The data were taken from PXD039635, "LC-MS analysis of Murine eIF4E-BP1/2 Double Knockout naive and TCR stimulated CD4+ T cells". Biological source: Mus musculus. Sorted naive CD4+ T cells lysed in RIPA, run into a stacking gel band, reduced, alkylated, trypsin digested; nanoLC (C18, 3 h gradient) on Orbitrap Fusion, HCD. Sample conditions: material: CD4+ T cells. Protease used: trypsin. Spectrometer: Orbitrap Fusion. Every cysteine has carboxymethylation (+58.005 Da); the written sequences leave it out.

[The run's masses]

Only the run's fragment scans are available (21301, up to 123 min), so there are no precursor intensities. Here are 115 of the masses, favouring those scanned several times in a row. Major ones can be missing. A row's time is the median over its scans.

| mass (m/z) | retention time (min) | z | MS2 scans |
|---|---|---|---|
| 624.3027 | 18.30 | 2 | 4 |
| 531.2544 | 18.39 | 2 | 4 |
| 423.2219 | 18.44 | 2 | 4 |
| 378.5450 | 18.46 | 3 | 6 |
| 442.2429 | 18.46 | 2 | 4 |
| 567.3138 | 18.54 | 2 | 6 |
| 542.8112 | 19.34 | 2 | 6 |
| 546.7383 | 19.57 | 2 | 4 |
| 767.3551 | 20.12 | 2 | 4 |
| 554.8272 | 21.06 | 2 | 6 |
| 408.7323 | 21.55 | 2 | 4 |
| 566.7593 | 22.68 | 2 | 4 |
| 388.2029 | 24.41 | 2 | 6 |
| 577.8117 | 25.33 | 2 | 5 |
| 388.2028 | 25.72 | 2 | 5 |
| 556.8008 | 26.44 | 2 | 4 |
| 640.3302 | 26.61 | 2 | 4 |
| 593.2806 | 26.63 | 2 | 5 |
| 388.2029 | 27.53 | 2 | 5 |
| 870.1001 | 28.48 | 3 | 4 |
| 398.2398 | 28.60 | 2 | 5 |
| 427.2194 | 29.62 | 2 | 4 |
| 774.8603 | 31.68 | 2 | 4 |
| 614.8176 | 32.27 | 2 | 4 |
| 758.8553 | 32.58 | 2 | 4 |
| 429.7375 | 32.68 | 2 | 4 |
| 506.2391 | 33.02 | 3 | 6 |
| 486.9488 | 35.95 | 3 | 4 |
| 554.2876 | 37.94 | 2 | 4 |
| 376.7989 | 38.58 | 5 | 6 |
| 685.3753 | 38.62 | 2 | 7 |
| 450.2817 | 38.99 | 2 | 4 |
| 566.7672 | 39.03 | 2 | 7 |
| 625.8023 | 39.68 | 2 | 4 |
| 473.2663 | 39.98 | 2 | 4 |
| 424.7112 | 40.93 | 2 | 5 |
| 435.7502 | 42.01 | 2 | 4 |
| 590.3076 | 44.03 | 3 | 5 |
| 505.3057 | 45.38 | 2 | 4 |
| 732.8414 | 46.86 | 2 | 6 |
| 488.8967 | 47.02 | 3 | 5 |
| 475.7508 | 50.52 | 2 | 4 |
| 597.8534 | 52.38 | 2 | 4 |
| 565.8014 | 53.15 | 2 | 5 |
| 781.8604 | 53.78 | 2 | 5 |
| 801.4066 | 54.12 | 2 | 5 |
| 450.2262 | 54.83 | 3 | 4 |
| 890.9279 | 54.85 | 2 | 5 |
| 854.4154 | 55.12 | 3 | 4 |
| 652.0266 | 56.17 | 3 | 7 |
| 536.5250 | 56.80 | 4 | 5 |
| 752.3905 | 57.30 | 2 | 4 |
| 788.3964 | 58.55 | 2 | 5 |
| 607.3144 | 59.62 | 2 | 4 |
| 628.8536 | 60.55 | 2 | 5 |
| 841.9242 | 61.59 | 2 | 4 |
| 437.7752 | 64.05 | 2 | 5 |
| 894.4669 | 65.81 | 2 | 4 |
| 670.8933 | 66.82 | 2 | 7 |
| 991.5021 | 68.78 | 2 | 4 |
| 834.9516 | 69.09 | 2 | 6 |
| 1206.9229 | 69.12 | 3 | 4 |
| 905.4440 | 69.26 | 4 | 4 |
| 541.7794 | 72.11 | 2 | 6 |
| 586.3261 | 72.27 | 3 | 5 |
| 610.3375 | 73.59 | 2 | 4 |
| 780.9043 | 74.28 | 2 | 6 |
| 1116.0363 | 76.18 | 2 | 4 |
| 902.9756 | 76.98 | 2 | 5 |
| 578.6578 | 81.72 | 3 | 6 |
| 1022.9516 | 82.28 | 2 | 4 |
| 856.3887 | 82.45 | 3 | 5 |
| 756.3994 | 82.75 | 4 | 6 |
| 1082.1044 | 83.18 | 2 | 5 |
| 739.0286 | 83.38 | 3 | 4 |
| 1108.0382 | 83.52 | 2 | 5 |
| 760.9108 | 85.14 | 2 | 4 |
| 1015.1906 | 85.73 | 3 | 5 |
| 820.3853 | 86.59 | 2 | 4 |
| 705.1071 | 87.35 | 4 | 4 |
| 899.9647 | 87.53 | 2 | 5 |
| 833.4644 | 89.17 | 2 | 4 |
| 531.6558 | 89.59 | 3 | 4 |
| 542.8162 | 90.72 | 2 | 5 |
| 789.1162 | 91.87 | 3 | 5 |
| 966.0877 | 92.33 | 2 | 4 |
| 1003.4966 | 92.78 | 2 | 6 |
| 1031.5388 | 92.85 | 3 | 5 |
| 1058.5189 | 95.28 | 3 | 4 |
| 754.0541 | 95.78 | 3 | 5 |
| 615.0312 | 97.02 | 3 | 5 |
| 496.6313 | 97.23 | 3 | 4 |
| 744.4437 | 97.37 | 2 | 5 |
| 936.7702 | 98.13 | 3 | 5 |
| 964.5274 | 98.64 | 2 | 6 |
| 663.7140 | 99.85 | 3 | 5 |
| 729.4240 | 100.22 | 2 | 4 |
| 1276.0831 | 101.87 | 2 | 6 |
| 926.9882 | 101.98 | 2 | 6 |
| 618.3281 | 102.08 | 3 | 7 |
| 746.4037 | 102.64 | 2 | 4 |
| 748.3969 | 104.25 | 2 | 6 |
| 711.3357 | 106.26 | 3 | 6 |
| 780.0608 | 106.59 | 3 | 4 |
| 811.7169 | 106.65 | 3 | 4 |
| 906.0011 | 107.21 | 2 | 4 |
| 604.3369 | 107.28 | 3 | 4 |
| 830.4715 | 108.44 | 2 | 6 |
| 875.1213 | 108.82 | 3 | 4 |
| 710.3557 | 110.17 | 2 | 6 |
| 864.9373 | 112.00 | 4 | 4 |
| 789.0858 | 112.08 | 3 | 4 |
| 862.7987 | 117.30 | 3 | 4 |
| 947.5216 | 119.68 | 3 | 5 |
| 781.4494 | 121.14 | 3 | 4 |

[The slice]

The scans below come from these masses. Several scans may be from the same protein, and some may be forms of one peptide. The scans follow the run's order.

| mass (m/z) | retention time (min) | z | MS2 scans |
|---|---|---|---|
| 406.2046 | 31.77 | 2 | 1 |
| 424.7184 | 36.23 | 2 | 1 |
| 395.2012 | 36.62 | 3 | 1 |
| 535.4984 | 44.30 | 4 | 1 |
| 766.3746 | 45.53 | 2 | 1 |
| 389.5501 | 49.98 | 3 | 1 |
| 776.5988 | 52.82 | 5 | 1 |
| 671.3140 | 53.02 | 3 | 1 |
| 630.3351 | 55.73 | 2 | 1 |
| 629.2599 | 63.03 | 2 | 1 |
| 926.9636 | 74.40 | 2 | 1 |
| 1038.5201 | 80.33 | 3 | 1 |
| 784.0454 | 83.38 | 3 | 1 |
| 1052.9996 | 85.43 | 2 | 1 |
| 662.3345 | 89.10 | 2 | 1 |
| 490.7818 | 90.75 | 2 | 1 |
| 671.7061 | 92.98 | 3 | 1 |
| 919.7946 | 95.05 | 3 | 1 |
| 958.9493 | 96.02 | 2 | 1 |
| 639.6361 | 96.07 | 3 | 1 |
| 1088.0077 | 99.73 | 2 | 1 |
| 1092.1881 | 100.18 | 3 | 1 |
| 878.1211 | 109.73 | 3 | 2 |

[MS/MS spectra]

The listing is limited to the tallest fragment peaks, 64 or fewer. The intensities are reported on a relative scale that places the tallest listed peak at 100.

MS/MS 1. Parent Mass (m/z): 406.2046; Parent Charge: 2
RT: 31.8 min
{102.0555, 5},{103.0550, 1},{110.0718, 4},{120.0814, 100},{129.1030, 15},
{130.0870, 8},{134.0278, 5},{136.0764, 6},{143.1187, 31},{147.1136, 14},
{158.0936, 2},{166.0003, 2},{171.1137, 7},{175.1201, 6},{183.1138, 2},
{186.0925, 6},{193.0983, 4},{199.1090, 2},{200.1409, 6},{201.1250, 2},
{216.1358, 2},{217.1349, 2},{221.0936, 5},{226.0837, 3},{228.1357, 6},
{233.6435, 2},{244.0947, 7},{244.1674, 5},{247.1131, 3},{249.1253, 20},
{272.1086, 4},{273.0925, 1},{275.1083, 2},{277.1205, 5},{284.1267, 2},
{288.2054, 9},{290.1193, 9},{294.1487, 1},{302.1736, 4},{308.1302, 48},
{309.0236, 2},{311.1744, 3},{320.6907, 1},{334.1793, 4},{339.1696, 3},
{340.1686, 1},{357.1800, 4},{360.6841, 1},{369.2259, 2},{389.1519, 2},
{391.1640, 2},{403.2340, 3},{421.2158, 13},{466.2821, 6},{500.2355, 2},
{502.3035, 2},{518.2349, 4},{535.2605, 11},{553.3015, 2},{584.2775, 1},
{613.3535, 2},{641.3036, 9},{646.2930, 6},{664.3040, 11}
Peak assignments: 308.1302 [y2], 143.1187 [a2], 129.1030 [y1-H2O], 147.1136 [y1], 421.2158 [y3], 290.1193 [y2-H2O], 641.3036 [y5], 130.0870 [y1-NH3], 171.1137 [b2], 200.1409 [a3], 136.0764 [imm(Y)], 228.1357 [b3], 334.1793 [internal GYI], 284.1267 [y4-NH3²⁺], 584.2775 [y4]
ID: AVGYICK (0.99)

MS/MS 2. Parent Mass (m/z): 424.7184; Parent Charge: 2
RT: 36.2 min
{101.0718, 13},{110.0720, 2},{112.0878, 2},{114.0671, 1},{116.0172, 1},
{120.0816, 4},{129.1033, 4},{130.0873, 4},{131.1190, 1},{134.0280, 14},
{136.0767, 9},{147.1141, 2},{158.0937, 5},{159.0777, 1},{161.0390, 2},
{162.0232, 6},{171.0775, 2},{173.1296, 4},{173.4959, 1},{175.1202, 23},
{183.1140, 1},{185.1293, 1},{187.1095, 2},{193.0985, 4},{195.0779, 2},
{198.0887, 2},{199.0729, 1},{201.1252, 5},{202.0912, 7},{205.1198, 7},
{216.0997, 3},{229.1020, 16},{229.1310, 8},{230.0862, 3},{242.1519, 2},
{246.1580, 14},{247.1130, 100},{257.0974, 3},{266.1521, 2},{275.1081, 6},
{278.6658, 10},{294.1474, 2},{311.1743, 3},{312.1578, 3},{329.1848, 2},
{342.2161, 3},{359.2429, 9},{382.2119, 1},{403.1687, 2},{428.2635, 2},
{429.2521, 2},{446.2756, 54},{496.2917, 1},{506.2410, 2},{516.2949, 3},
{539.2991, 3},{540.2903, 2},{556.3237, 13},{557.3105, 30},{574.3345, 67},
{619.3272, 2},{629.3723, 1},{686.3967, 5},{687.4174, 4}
Peak assignments: 247.1130 [a2], 574.3345 [y5], 446.2756 [y4], 557.3105 [y5-NH3], 175.1202 [y1], 246.1580 [y2], 134.0280 [a1], 556.3237 [y5-H2O], 101.0718 [imm(Q)], 278.6658 [y5-H2O²⁺], 359.2429 [y3], 229.1310 [y2-NH3], 275.1081 [b2], 201.1252 [internal SL], 158.0937 [y1-NH3], 687.4174 [y6], 173.1296 [internal SL-CO], 257.0974 [b2-H2O], 311.1743 [internal LQS-H2O], 342.2161 [y3-NH3], 216.0997 [internal QS], 198.0887 [internal QS-H2O], 429.2521 [y4-NH3], 242.1519 [internal LQ], 329.1848 [internal LQS], 428.2635 [y4-H2O], 112.0878 [imm(R-NH3)], 403.1687 [b3], 183.1140 [internal SL-H2O], 185.1293 [internal LA]
ID: CLQSLAR (0.90)

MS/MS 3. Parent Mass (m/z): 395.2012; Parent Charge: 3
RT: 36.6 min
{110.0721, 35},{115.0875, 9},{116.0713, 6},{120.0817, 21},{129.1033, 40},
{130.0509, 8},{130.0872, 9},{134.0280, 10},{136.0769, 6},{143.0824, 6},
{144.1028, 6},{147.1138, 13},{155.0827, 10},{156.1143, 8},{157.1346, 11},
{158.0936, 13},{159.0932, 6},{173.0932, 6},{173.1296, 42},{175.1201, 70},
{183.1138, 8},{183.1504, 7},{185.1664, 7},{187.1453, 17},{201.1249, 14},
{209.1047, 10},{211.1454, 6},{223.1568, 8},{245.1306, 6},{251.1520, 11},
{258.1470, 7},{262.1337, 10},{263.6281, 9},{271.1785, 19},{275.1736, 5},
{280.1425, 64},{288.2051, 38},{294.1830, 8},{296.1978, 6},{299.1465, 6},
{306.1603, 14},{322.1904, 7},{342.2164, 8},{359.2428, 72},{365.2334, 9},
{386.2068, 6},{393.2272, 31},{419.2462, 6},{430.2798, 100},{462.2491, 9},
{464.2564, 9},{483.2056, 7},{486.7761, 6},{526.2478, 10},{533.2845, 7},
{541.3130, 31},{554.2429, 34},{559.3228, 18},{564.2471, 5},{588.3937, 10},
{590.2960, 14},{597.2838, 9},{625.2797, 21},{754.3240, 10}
Peak assignments: 430.2798 [y4], 359.2428 [y3], 175.1201 [y1], 280.1425 [b3], 288.2051 [y2], 110.0721 [imm(H)], 554.2429 [b5], 393.2272 [b4], 541.3130 [y5-H2O], 625.2797 [b6], 271.1785 [y2-NH3], 559.3228 [y5], 158.0936 [y1-NH3], 251.1520 [internal HL], 526.2478 [a5], 209.1047 [internal AH], 754.3240 [b7], 262.1337 [b3-H2O], 115.0875 [a2], 597.2838 [a6], 365.2334 [a4], 223.1568 [internal HL-CO], 342.2164 [y3-NH3], 322.1904 [internal AHL], 483.2056 [internal AHLC], 143.0824 [b2]
ID: AAHLCAEAALR (0.99)

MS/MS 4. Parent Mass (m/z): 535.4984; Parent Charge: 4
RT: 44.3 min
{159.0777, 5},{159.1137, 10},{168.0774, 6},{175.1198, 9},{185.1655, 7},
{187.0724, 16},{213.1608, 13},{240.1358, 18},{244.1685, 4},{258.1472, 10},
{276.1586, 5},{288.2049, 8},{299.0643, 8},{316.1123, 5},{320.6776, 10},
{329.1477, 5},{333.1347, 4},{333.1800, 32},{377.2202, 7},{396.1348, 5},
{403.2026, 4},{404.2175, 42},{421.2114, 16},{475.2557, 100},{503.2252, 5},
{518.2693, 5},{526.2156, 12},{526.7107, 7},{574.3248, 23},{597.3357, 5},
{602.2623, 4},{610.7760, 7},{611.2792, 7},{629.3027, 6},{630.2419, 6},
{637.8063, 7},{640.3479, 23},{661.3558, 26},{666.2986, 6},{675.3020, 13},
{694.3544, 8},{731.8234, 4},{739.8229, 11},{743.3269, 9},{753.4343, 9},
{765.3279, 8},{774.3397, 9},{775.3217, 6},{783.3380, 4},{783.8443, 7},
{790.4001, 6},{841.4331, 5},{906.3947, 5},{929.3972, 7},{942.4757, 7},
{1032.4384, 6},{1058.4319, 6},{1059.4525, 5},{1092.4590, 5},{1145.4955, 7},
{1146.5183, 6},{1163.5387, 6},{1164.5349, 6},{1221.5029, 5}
Peak assignments: 475.2557 [y5], 404.2175 [y4], 333.1800 [y3], 661.3558 [y7], 574.3248 [y6], 240.1358 [b2-H2O], 421.2114 [b3], 187.0724 [internal GE], 675.3020 [b11²⁺], 739.8229 [b12²⁺], 258.1472 [b2], 743.3269 [internal PCHSFI], 774.3397 [b13-H2O²⁺], 783.8443 [b13²⁺ 13C], 611.2792 [b10²⁺ 13C], 610.7760 [b10²⁺], 1164.5349 [b9 13C], 790.4001 [y8], 1163.5387 [b9], 630.2419 [internal PCHSF], 1032.4384 [b8-H2O], 666.2986 [b11-H2O²⁺], 396.1348 [internal PCH], 329.1477 [internal AAGE], 276.1586 [y2], 159.0777 [internal GE-CO], 518.2693 [b4], 403.2026 [b3-H2O], 783.3380 [b13²⁺], 602.2623 [b10-NH3²⁺]
ID: EKYPCHSFIGEESVAAGEK (0.99)

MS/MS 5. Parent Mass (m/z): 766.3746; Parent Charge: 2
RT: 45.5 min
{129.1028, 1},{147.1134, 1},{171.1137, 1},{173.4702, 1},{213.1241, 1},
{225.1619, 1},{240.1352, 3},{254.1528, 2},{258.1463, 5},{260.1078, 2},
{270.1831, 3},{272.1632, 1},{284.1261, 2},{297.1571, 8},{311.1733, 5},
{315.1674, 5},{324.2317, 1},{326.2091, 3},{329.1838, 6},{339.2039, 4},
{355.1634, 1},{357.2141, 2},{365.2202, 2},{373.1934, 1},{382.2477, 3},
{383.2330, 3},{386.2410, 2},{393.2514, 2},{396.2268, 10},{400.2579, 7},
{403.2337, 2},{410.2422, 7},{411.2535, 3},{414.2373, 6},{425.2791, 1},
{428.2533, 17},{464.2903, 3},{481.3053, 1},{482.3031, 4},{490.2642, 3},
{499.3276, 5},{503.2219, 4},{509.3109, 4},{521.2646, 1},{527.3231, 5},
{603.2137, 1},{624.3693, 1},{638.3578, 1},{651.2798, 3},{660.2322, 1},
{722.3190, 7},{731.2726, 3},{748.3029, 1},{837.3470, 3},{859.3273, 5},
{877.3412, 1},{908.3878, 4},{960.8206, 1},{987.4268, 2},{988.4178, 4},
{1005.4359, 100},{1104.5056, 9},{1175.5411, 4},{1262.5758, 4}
Peak assignments: 1005.4359 [y10], 428.2533 [b5], 1104.5056 [y11], 400.2579 [a5], 722.3190 [y7], 410.2422 [b5-H2O], 329.1838 [y3-NH3], 527.3231 [b6], 258.1463 [y2-NH3], 499.3276 [a6], 503.2219 [y10²⁺], 1175.5411 [y12], 908.3878 [y9], 988.4178 [y10-NH3], 509.3109 [b6-H2O], 1262.5758 [y13], 339.2039 [b4-H2O], 490.2642 [y5], 651.2798 [y6], 837.3470 [y8], 270.1831 [b3], 987.4268 [y10-H2O], 403.2337 [y4], 357.2141 [b4], 284.1261 [internal PAD], 254.1528 [internal LSA-H2O], 624.3693 [b7], 603.2137 [internal PADACS], 272.1632 [internal LSA], 129.1028 [a2], 171.1137 [internal GL], 355.1634 [internal PADA], 147.1134 [y1]
ID: VGLSAVPADACSGAQK (0.99)

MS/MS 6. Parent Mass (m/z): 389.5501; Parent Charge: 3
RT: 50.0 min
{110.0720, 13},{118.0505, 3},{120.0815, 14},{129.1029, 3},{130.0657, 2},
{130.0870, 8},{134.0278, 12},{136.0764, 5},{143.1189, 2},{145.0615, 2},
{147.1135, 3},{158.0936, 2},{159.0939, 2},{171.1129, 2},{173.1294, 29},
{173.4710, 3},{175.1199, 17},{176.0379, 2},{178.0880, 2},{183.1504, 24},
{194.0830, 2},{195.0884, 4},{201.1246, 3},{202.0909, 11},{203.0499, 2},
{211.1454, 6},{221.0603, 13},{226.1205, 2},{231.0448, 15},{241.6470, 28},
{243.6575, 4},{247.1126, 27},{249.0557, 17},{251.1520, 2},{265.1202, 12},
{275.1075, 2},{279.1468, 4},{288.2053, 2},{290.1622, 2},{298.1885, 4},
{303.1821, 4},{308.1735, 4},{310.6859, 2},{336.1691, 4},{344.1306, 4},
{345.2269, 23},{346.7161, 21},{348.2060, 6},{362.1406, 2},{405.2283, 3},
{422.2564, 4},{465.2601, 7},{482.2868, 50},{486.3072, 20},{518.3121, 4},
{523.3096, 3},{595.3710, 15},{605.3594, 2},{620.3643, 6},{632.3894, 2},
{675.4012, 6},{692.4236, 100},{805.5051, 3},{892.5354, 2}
Peak assignments: 692.4236 [y6], 482.2868 [y4], 173.1294 [internal SI-CO], 241.6470 [y4²⁺], 247.1126 [a2], 183.1504 [internal IP-CO], 345.2269 [y3], 346.7161 [y6²⁺], 175.1199 [y1], 249.0557 [internal CS], 231.0448 [internal CS-H2O], 595.3710 [y5], 221.0603 [internal CS-CO], 110.0720 [imm(H)], 465.2601 [y4-NH3], 675.4012 [y6-NH3], 211.1454 [internal IP], 348.2060 [internal PIH], 308.1735 [internal IHG], 298.1885 [y5²⁺], 344.1306 [b3-H2O], 195.0884 [internal HG], 518.3121 [internal PIHGI], 805.5051 [y7], 405.2283 [internal PIHG], 201.1246 [internal SI], 288.2053 [y2], 158.0936 [y1-NH3], 143.1189 [internal GI-CO], 275.1075 [b2], 251.1520 [internal IH], 171.1129 [internal GI], 362.1406 [b3], 892.5354 [y8]
ID: LCSIPIHGIR (0.99)

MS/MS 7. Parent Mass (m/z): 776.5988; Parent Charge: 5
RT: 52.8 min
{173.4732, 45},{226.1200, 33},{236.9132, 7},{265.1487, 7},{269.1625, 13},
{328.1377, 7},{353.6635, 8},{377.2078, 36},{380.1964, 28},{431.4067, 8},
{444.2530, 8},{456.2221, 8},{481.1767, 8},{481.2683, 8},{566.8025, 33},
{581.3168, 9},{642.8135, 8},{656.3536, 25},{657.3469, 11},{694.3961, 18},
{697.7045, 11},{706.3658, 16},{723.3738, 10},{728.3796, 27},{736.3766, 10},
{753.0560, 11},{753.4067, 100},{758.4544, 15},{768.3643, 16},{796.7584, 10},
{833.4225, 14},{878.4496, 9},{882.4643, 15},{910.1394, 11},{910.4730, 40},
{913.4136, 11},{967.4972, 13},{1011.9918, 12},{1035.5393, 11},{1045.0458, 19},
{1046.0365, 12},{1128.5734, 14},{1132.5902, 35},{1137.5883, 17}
Peak assignments: 753.4067 [y6], 377.2078 [y6²⁺], 1132.5902 [y10], 566.8025 [y10²⁺], 226.1200 [internal PQ], 380.1964 [internal PGPQ], 728.3796 [y19³⁺], 656.3536 [y5], 1045.0458 [b18²⁺], 694.3961 [b6], 882.4643 [b23³⁺], 833.4225 [b22³⁺], 1128.5734 [b20-NH3²⁺], 967.4972 [b26³⁺], 1035.5393 [y9], 736.3766 [y6-NH3], 581.3168 [b5], 444.2530 [b4]
ID: KLSDHLPLGPQQFHPHQQPSPQFTPGPQPPQQQR at M+1 (0.90)

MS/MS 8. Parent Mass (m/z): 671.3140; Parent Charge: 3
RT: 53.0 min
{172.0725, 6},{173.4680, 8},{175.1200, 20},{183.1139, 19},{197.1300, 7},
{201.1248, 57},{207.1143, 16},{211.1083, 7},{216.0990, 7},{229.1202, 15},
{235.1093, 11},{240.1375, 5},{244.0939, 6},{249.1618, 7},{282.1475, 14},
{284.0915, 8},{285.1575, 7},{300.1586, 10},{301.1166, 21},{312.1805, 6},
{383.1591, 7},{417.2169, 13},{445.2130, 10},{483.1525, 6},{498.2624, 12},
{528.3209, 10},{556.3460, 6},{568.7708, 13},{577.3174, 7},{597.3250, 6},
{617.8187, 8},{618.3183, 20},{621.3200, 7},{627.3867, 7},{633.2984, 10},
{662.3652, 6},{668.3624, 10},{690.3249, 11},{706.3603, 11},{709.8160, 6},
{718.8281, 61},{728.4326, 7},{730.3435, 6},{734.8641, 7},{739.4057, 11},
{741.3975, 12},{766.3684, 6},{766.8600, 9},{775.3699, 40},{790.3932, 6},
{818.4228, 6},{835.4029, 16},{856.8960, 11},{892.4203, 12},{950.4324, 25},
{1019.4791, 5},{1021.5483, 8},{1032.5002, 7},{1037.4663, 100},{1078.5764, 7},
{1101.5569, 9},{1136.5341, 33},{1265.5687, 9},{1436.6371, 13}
Peak assignments: 1037.4663 [y8], 718.8281 [y12²⁺], 201.1248 [a2], 775.3699 [y13²⁺], 1136.5341 [y9], 950.4324 [y7], 301.1166 [internal GNE], 175.1200 [y1], 207.1143 [internal AY-CO], 835.4029 [y6], 229.1202 [b2], 282.1475 [b3-H2O], 1436.6371 [y12], 568.7708 [y9²⁺], 892.4203 [y15²⁺], 235.1093 [internal AY], 856.8960 [y14²⁺], 706.3603 [y5], 300.1586 [b3], 445.2130 [b4-H2O], 633.2984 [y10²⁺], 1265.5687 [y10], 766.8600 [y13-NH3²⁺], 577.3174 [y4], 216.0990 [internal NE-CO], 211.1083 [b2-H2O], 285.1575 [internal LGN], 244.0939 [internal NE], 766.3684 [y13-H2O²⁺], 709.8160 [y12-H2O²⁺], 730.3435 [b7-NH3], 172.0725 [internal GN]
ID: EVAYLGNEVSDEECLKR (0.99)

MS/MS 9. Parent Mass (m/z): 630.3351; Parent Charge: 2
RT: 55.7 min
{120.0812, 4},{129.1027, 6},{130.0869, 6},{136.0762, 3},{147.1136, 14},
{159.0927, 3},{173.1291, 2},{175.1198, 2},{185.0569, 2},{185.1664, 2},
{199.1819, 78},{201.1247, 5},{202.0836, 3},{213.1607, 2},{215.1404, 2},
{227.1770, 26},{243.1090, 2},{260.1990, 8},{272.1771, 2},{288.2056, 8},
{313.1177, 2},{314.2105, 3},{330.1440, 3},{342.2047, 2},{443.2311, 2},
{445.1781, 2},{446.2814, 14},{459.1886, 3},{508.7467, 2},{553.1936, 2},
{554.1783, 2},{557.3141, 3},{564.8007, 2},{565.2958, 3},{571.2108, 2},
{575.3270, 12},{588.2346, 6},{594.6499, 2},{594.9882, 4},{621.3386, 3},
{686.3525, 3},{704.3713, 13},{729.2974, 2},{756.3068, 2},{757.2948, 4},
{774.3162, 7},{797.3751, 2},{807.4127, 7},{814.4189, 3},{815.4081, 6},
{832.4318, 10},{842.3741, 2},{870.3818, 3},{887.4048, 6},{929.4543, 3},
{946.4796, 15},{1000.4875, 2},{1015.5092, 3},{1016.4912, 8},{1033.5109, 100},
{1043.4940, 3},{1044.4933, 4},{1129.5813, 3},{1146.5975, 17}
Peak assignments: 1033.5109 [y8], 199.1819 [a2], 227.1770 [b2], 1146.5975 [y9], 946.4796 [y7], 446.2814 [y3], 147.1136 [y1], 704.3713 [y5], 575.3270 [y4], 832.4318 [y6], 260.1990 [y2], 1016.4912 [y8-NH3], 129.1027 [y1-H2O], 815.4081 [y6-NH3], 130.0869 [y1-NH3], 201.1247 [internal LS], 1015.5092 [y8-H2O], 159.0927 [imm(W)], 565.2958 [y9-NH3²⁺], 814.4189 [y6-H2O], 686.3525 [y5-H2O], 202.0836 [internal SN], 314.2105 [b3], 330.1440 [internal SNQ], 557.3141 [y4-H2O], 621.3386 [precursor-H2O²⁺], 1129.5813 [y9-NH3], 459.1886 [internal SNQE], 929.4543 [y7-NH3], 564.8007 [y9-H2O²⁺], 508.7467 [y8-NH3²⁺], 445.1781 [internal EEW], 173.1291 [internal LS-CO], 1000.4875 [b8], 443.2311 [internal LSNQ], 797.3751 [b7-NH3]
ID: ILSNQEEWLK (0.99)

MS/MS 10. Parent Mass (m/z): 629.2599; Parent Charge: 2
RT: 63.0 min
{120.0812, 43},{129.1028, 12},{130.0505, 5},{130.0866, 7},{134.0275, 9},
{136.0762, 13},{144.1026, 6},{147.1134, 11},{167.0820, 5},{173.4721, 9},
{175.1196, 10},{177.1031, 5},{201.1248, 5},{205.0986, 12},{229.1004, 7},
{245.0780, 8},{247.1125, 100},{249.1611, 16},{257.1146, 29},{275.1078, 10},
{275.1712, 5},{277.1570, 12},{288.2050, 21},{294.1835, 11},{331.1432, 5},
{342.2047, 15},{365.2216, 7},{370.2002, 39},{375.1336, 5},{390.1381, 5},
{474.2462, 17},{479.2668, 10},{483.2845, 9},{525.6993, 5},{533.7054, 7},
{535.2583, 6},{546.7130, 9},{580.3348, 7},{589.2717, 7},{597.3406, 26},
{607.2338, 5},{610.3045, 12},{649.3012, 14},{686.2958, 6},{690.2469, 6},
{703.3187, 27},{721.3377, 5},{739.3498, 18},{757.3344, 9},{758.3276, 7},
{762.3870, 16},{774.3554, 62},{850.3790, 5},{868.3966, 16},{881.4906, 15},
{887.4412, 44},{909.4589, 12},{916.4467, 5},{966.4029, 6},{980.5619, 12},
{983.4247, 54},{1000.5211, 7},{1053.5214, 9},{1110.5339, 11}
Peak assignments: 247.1125 [a2], 983.4247 [y8], 120.0812 [imm(F)], 739.3498 [y6], 868.3966 [y7], 610.3045 [y5], 129.1028 [y1-H2O], 277.1570 [y2-NH3], 147.1134 [y1], 294.1835 [y2], 275.1078 [b2], 479.2668 [y4], 134.0275 [a1], 130.0866 [y1-NH3], 365.2216 [y3], 966.4029 [y8-NH3], 390.1381 [b3], 721.3377 [y6-H2O], 850.3790 [y7-H2O], 375.1336 [internal EMN]
ID: CLDEEMNAFK (0.99)

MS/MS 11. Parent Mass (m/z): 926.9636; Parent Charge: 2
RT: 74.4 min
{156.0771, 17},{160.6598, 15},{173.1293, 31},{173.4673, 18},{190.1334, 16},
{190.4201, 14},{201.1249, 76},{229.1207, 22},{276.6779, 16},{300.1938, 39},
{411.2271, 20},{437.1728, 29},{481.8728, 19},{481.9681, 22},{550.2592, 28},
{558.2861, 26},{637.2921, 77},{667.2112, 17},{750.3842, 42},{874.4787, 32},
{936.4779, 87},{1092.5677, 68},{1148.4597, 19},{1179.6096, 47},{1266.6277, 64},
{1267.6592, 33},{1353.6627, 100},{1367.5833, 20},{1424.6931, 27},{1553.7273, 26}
Peak assignments: 1353.6627 [y13], 936.4779 [y8], 637.2921 [y5], 201.1249 [b2], 1092.5677 [y10], 1266.6277 [y12], 1179.6096 [y11], 750.3842 [y6], 300.1938 [b3], 173.1293 [a2], 437.1728 [y3], 550.2592 [y4], 1424.6931 [y14], 1553.7273 [y15], 229.1207 [internal VE], 411.2271 [b4-H2O]
ID: SLVEASSSGVSVLSLCEK (0.99)

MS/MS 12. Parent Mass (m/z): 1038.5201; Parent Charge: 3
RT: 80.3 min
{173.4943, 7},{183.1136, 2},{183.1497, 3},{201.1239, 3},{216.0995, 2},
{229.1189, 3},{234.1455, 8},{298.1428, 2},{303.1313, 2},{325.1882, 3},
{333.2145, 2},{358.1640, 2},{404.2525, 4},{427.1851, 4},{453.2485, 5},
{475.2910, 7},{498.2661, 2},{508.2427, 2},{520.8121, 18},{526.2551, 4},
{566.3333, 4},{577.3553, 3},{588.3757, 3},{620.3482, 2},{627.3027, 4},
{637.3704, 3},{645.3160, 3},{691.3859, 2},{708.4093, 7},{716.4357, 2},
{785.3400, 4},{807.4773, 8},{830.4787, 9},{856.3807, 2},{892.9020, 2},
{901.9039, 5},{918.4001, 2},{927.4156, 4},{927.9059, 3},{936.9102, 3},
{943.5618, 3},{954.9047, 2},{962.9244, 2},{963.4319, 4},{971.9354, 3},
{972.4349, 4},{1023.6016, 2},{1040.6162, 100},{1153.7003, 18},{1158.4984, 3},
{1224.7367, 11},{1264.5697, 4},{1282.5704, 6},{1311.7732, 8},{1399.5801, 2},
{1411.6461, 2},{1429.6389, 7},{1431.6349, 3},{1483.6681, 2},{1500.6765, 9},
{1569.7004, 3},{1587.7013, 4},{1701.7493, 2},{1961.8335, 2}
Peak assignments: 1040.6162 [y10], 1153.7003 [y11], 520.8121 [y10²⁺], 1224.7367 [y12], 1500.6765 [b13], 830.4787 [y8], 1311.7732 [y13], 234.1455 [y2], 475.2910 [y5], 1429.6389 [b12], 1282.5704 [b11], 901.9039 [b16²⁺], 453.2485 [internal PINQ], 972.4349 [b18-NH3²⁺], 566.3333 [internal PINQI], 404.2525 [y4], 427.1851 [b4-H2O], 526.2551 [b5-H2O], 627.3027 [b6-H2O], 1587.7013 [b14], 1264.5697 [b11-H2O], 201.1239 [a2], 588.3757 [y6], 637.3704 [internal PINQIA], 971.9354 [b18-H2O²⁺], 577.3553 [y11²⁺], 645.3160 [b6], 943.5618 [y9], 936.9102 [b17-NH3²⁺], 229.1189 [b2], 1569.7004 [b14-H2O], 325.1882 [internal PIN], 1701.7493 [b15], 892.9020 [b16-H2O²⁺], 303.1313 [internal SNT], 716.4357 [y7], 333.2145 [y3], 358.1640 [b3], 216.0995 [internal NT]
ID: EVESVTPEHCIFASNTSALPINQIAAVSK (0.99)

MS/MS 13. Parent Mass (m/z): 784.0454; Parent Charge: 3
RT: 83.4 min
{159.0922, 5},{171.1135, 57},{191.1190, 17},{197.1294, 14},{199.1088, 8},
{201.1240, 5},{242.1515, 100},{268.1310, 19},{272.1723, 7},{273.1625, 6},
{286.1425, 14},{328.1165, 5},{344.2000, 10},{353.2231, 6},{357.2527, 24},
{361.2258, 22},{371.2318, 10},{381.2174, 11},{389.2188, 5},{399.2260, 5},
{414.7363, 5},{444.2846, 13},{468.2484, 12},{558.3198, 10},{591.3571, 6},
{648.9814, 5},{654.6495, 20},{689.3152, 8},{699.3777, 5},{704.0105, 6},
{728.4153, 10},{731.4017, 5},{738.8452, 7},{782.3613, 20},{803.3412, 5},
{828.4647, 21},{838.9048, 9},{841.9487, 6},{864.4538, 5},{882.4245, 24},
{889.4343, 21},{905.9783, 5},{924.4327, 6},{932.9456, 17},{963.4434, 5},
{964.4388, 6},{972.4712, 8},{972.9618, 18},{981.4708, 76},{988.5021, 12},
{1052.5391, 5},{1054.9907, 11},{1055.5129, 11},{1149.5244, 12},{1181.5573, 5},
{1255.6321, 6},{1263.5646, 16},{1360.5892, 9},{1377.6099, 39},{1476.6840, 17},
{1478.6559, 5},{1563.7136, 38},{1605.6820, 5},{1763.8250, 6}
Peak assignments: 242.1515 [b3], 981.4708 [y17²⁺], 171.1135 [b2], 1377.6099 [y11], 1563.7136 [y13], 882.4245 [y15²⁺], 357.2527 [y3], 361.2258 [a4], 889.4343 [y7], 782.3613 [y13²⁺], 268.1310 [internal PTS-H2O], 972.9618 [y17-NH3²⁺], 932.9456 [y16²⁺], 1476.6840 [y12], 1263.5646 [y10], 286.1425 [internal PTS], 444.2846 [y4], 988.5021 [y8], 1149.5244 [y9], 1054.9907 [y18²⁺], 728.4153 [y6], 1360.5892 [y11-NH3], 838.9048 [y14²⁺], 199.1088 [internal PT], 689.3152 [y11²⁺], 972.4712 [y17-H2O²⁺], 738.8452 [y12²⁺], 591.3571 [y5], 1763.8250 [y15], 924.4327 [y16-NH3²⁺], 389.2188 [b4], 1605.6820 [b15-NH3], 399.2260 [internal PTSI], 201.1240 [internal SI]
ID: GIAFPTSISVNNCVCHFSPLK (0.99)

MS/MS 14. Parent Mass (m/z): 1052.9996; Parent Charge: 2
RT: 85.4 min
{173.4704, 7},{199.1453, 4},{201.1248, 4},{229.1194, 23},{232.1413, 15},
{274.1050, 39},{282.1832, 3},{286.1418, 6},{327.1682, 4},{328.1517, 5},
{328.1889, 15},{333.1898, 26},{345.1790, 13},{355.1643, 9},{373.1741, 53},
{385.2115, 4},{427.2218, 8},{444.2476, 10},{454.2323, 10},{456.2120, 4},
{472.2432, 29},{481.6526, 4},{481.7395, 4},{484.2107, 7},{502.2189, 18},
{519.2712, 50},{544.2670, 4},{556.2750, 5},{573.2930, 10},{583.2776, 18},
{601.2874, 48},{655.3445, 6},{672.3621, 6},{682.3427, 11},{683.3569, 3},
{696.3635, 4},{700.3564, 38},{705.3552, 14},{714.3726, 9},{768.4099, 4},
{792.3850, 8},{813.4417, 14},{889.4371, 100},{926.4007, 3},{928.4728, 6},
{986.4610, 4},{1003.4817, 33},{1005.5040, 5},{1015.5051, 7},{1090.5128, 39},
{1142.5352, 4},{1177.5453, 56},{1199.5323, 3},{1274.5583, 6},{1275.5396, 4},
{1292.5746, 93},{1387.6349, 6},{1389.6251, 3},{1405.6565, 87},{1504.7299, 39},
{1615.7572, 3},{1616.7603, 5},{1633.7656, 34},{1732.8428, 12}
Peak assignments: 889.4371 [y7], 1292.5746 [y11], 1405.6565 [y12], 1177.5453 [y10], 373.1741 [b4], 519.2712 [y4], 601.2874 [b6], 1090.5128 [y9], 274.1050 [b3], 1504.7299 [y13], 700.3564 [b7], 1633.7656 [y14], 1003.4817 [y8], 472.2432 [b5], 333.1898 [y3], 229.1194 [internal EV], 583.2776 [b6-H2O], 328.1889 [internal EVV], 232.1413 [y2], 705.3552 [y5], 813.4417 [b8], 345.1790 [a4], 1732.8428 [y15], 682.3427 [b7-H2O], 454.2323 [b5-H2O], 444.2476 [a5], 573.2930 [a6], 355.1643 [b4-H2O], 792.3850 [y6], 1015.5051 [b10], 286.1418 [internal GEV], 672.3621 [a7], 928.4728 [b9], 1274.5583 [y11-H2O], 1616.7603 [y14-H2O 13C], 1275.5396 [y11-NH3], 986.4610 [y8-NH3], 201.1248 [internal EV-CO], 199.1453 [internal VV], 385.2115 [internal GEVV], 1615.7572 [y14-H2O]
ID: SGEVVEVLDSSNPSWWTGR (0.99)

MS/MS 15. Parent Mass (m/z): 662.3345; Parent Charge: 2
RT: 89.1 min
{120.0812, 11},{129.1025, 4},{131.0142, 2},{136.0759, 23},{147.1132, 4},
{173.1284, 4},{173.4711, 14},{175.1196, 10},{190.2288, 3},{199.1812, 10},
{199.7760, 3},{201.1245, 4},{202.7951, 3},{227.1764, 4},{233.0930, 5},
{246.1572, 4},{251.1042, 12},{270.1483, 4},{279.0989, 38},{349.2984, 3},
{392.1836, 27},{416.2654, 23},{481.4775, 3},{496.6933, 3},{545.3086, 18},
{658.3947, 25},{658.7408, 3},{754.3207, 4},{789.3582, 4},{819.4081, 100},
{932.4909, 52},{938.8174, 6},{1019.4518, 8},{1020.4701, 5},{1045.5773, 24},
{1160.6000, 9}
Peak assignments: 819.4081 [y7], 932.4909 [y8], 279.0989 [b2], 392.1836 [b3], 658.3947 [y6], 1045.5773 [y9], 136.0759 [imm(Y)], 416.2654 [y4], 545.3086 [y5], 251.1042 [a2], 199.1812 [internal LL-CO], 175.1196 [y1], 1160.6000 [y10], 246.1572 [y2], 227.1764 [internal LL]
ID: YDLLCLEGLAR (0.99)

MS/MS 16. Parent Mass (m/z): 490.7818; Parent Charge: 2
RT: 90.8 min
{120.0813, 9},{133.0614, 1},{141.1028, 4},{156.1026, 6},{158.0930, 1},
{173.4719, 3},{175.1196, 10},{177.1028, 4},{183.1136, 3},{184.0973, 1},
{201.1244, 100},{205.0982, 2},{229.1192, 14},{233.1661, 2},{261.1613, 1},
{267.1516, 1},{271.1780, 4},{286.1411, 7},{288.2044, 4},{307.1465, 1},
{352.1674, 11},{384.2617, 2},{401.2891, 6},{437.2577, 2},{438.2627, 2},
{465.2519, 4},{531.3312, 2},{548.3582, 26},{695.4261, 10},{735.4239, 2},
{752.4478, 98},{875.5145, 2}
Peak assignments: 201.1244 [a2], 752.4478 [y6], 548.3582 [y4], 229.1192 [b2], 352.1674 [internal GFF], 695.4261 [y5], 175.1196 [y1], 120.0813 [imm(F)], 286.1411 [b3], 401.2891 [y3], 271.1780 [y2-NH3], 177.1028 [internal GF-CO], 465.2519 [internal IGFF], 288.2044 [y2], 735.4239 [y6-NH3], 205.0982 [internal GF], 531.3312 [y4-NH3], 384.2617 [y3-NH3], 233.1661 [internal FI-CO], 261.1613 [internal FI], 158.0930 [y1-NH3]
ID: DIGFFIIR (0.99)

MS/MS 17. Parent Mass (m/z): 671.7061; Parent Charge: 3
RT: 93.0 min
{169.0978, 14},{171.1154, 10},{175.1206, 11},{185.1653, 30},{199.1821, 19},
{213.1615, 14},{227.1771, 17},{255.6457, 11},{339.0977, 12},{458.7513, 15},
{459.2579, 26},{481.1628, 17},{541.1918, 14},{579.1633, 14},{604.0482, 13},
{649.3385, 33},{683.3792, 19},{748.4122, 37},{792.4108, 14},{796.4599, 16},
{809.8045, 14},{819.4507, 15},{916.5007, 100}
Peak assignments: 916.5007 [y8], 748.4122 [y6], 649.3385 [y5], 185.1653 [a2], 199.1821 [internal IL-CO], 683.3792 [b7], 227.1771 [internal IL], 796.4599 [b8], 458.7513 [y8²⁺], 819.4507 [y7], 213.1615 [b2], 169.0978 [internal PA], 175.1206 [y1], 171.1154 [internal IG]
ID: LVIGQN[+0.9840]GILSTPAVSCIIR (0.85) / LVIGQ[+0.9840]NGILSTPAVSCIIR (0.05)

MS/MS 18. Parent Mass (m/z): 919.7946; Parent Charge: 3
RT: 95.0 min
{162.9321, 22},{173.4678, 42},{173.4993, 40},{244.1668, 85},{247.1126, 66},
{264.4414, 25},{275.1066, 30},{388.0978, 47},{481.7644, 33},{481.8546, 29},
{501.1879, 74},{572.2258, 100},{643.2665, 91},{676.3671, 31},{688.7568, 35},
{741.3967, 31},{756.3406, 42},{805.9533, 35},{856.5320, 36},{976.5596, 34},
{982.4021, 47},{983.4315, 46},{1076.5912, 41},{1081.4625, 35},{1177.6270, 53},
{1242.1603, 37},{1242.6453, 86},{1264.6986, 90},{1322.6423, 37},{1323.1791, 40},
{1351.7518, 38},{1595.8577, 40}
Peak assignments: 244.1668 [y2], 247.1126 [a2], 1177.6270 [y21²⁺], 1076.5912 [y19²⁺], 1242.1603 [y22²⁺], 1322.6423 [y23²⁺], 805.9533 [y14²⁺], 976.5596 [y17²⁺], 275.1066 [b2]
ID: ICEDSAEILDSDVLDRPLNIMIPK (0.90)

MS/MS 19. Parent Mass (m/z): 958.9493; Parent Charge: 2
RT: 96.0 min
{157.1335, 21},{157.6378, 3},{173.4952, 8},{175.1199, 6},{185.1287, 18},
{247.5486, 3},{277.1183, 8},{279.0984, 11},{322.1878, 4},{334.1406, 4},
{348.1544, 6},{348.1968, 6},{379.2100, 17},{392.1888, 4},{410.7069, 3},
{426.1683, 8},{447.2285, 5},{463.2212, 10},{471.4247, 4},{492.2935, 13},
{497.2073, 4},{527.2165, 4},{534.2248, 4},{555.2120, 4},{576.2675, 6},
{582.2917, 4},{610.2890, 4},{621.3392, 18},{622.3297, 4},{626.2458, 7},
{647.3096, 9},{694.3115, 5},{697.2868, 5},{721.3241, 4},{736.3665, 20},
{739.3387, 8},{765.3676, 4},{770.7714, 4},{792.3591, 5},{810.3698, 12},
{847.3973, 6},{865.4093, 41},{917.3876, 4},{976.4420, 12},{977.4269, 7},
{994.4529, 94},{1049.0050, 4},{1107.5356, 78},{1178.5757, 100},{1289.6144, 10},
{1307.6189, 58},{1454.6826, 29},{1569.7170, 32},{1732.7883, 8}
Peak assignments: 1178.5757 [y10], 994.4529 [y8], 1107.5356 [y9], 1307.6189 [y11], 865.4093 [y7], 1569.7170 [y13], 1454.6826 [y12], 157.1335 [a2], 736.3665 [y6], 621.3392 [y5], 185.1287 [b2], 379.2100 [y3], 492.2935 [y4], 810.3698 [b7], 976.4420 [y8-H2O], 279.0984 [internal YD], 463.2212 [b4], 1289.6144 [y11-H2O], 277.1183 [internal FE], 426.1683 [internal YDF], 739.3387 [b6], 1732.7883 [y14], 977.4269 [y8-NH3], 175.1199 [y1], 348.1968 [b3], 348.1544 [internal FEA], 847.3973 [y7-H2O], 792.3591 [b7-H2O], 447.2285 [internal ELGF], 610.2890 [b5], 555.2120 [internal YDFE], 582.2917 [a5], 322.1878 [y2], 721.3241 [b6-H2O]
ID: ALYDFEALEEDELGFR (0.99)

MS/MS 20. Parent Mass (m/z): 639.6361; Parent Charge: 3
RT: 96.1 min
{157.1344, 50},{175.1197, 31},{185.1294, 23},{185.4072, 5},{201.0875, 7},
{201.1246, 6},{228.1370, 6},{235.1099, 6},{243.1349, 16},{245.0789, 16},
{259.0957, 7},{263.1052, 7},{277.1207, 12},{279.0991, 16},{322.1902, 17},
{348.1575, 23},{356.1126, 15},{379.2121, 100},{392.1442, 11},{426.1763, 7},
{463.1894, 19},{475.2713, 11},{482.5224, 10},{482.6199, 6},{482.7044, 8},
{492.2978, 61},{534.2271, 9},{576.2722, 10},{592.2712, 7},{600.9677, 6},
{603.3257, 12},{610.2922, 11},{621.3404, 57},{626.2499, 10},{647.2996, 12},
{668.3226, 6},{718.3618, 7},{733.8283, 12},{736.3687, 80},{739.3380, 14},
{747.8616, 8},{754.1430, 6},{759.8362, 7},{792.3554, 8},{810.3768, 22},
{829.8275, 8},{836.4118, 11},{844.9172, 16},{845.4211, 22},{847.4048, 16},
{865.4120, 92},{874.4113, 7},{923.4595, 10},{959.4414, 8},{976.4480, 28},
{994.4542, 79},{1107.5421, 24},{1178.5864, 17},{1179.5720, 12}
The same neutral mass as scan 19, at another charge and at about the same time. Shared peaks include scan 19's y3, y4, y5, y6, y7, y8, y9 and y10.
Peak assignments: 379.2121 [y3], 865.4120 [y7], 736.3687 [y6], 994.4542 [y8], 492.2978 [y4], 621.3404 [y5], 157.1344 [a2], 175.1197 [y1], 976.4480 [y8-H2O], 1107.5421 [y9], 348.1575 [internal FEA], 185.1294 [b2], 810.3768 [b7], 463.1894 [internal DFEA], 322.1902 [y2], 1178.5864 [y10], 245.0789 [internal ED], 847.4048 [y7-H2O], 243.1349 [internal LE], 279.0991 [internal YD], 739.3380 [b6], 603.3257 [y5-H2O], 277.1207 [internal FE], 475.2713 [y4-NH3], 610.2922 [b5], 923.4595 [b8], 792.3554 [b7-H2O], 263.1052 [internal DF], 201.0875 [internal EA], 259.0957 [internal EE], 718.3618 [y6-H2O], 235.1099 [internal DF-CO]
ID: ALYDFEALEEDELGFR (0.99)

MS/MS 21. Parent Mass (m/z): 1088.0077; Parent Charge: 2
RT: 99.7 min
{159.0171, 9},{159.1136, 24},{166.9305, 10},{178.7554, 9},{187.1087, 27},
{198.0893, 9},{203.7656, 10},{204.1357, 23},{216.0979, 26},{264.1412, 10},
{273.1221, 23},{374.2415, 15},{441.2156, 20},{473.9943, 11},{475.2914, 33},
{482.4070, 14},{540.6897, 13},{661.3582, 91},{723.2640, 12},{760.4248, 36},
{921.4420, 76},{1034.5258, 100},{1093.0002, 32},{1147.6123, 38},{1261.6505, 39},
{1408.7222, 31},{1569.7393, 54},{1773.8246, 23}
Peak assignments: 1034.5258 [y10], 661.3582 [y7], 921.4420 [y9], 1569.7393 [y14], 1261.6505 [y12], 1147.6123 [y11], 760.4248 [y8], 475.2914 [y5], 1408.7222 [y13], 187.1087 [b2], 216.0979 [internal SQ], 159.1136 [a2], 273.1221 [internal SQG], 204.1357 [y2], 1773.8246 [y16], 441.2156 [b5-H2O], 374.2415 [y4], 198.0893 [internal SQ-H2O]
ID: SVSQGFCFNILCVGETGLGK (0.99)

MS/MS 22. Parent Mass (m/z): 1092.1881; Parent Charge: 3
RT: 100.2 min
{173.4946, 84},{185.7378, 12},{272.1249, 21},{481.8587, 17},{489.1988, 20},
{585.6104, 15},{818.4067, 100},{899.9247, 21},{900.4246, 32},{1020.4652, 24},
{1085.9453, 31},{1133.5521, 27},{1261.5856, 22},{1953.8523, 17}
Peak assignments: 818.4067 [y8], 1133.5521 [y11], 1020.4652 [y10], 1261.5856 [y12], 489.1988 [internal PFED]
ID: DALPVASQWGSSLNPFEDVQISDPGATTESR (0.60)

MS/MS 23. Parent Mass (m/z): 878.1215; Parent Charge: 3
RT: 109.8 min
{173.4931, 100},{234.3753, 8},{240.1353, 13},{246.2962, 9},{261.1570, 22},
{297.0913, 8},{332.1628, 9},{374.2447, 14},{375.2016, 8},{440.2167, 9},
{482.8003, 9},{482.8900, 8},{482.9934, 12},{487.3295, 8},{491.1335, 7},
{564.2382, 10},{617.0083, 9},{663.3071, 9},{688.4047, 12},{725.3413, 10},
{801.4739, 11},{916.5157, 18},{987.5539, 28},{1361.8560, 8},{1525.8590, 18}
Peak assignments: 987.5539 [y9], 261.1570 [y2], 916.5157 [y8], 1525.8590 [y15], 374.2447 [y3], 240.1353 [internal PAA], 688.4047 [y6], 801.4739 [y7], 564.2382 [b5], 440.2167 [internal PAAAE], 663.3071 [b6], 332.1628 [internal PFS], 487.3295 [y4]
ID: YAVDDVPFSIPAAAEVADLSNIINK (0.90)

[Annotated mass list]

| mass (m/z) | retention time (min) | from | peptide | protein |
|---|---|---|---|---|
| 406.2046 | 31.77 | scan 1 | AVGYICK | Cmas |
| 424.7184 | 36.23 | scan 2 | CLQSLAR | - |
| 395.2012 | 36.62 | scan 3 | AAHLCAEAALR | Pa2g4 |
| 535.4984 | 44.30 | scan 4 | EKYPCHSFIGEESVAAGEK | Impa1 |
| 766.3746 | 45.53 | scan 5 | VGLSAVPADACSGAQK | Cmas |
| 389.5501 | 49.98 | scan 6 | LCSIPIHGIR | Impa1 |
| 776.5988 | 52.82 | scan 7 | KLSDHLPLGPQQFHPHQQPSPQFTPGPQPPQQQR at M+1 | Grap2 |
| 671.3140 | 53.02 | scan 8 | EVAYLGNEVSDEECLKR | Cmas |
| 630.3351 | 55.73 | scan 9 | ILSNQEEWLK | Grap2 |
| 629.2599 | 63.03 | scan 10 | CLDEEMNAFK | Septin6 |
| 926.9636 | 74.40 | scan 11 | SLVEASSSGVSVLSLCEK | Pa2g4 |
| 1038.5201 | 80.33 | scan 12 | EVESVTPEHCIFASNTSALPINQIAAVSK | Hadha |
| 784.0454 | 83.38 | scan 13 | GIAFPTSISVNNCVCHFSPLK | Pa2g4 |
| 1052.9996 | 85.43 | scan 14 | SGEVVEVLDSSNPSWWTGR | Grap2 |
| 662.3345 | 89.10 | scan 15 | YDLLCLEGLAR | Farsb |
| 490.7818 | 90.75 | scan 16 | DIGFFIIR | Grap2 |
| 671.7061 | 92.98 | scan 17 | LVIGQN[+0.9840]GILSTPAVSCIIR | Pgm1 |
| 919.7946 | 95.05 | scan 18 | ICEDSAEILDSDVLDRPLNIMIPK | Tnpo1 |
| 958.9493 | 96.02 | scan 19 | ALYDFEALEEDELGFR | Grap2 |
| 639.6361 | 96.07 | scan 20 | ALYDFEALEEDELGFR | Grap2 |
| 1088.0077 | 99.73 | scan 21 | SVSQGFCFNILCVGETGLGK | Septin6 |
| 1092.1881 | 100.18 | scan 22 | DALPVASQWGSSLNPFEDVQISDPGATTESR (uncertain) | Rab11fip1, if the peptide is right |
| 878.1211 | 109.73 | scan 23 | YAVDDVPFSIPAAAEVADLSNIINK | Wdr12 |

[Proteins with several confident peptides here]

- Scans 1, 5 and 8: 3 peptides of N-acylneuraminate cytidylyltransferase (Cmas, Q99KK2). These scans cover residues 365-404 of its 432 residues.
- Scans 3, 11 and 13: 3 peptides of Proliferation-associated protein 2G4 (Pa2g4, P50580). These scans cover residues 34-51, 73-93 and 145-155 of its 394 residues.
- Scans 4 and 6: 2 peptides of Inositol monophosphatase 1 (Impa1, O55023). These scans cover residues 60-78 and 182-191 of its 277 residues.
- Scans 7, 9, 14, 16, 19 and 20: 5 peptides of GRB2-related adaptor protein 2 (Grap2, O89100). These scans cover residues 27-36, 76-83, 184-217 and 270-304 of its 322 residues.
- Scans 10 and 21: 2 peptides of Septin-6 (Septin6, Q9R1T4). These scans cover residues 36-55 and 388-397 of its 434 residues.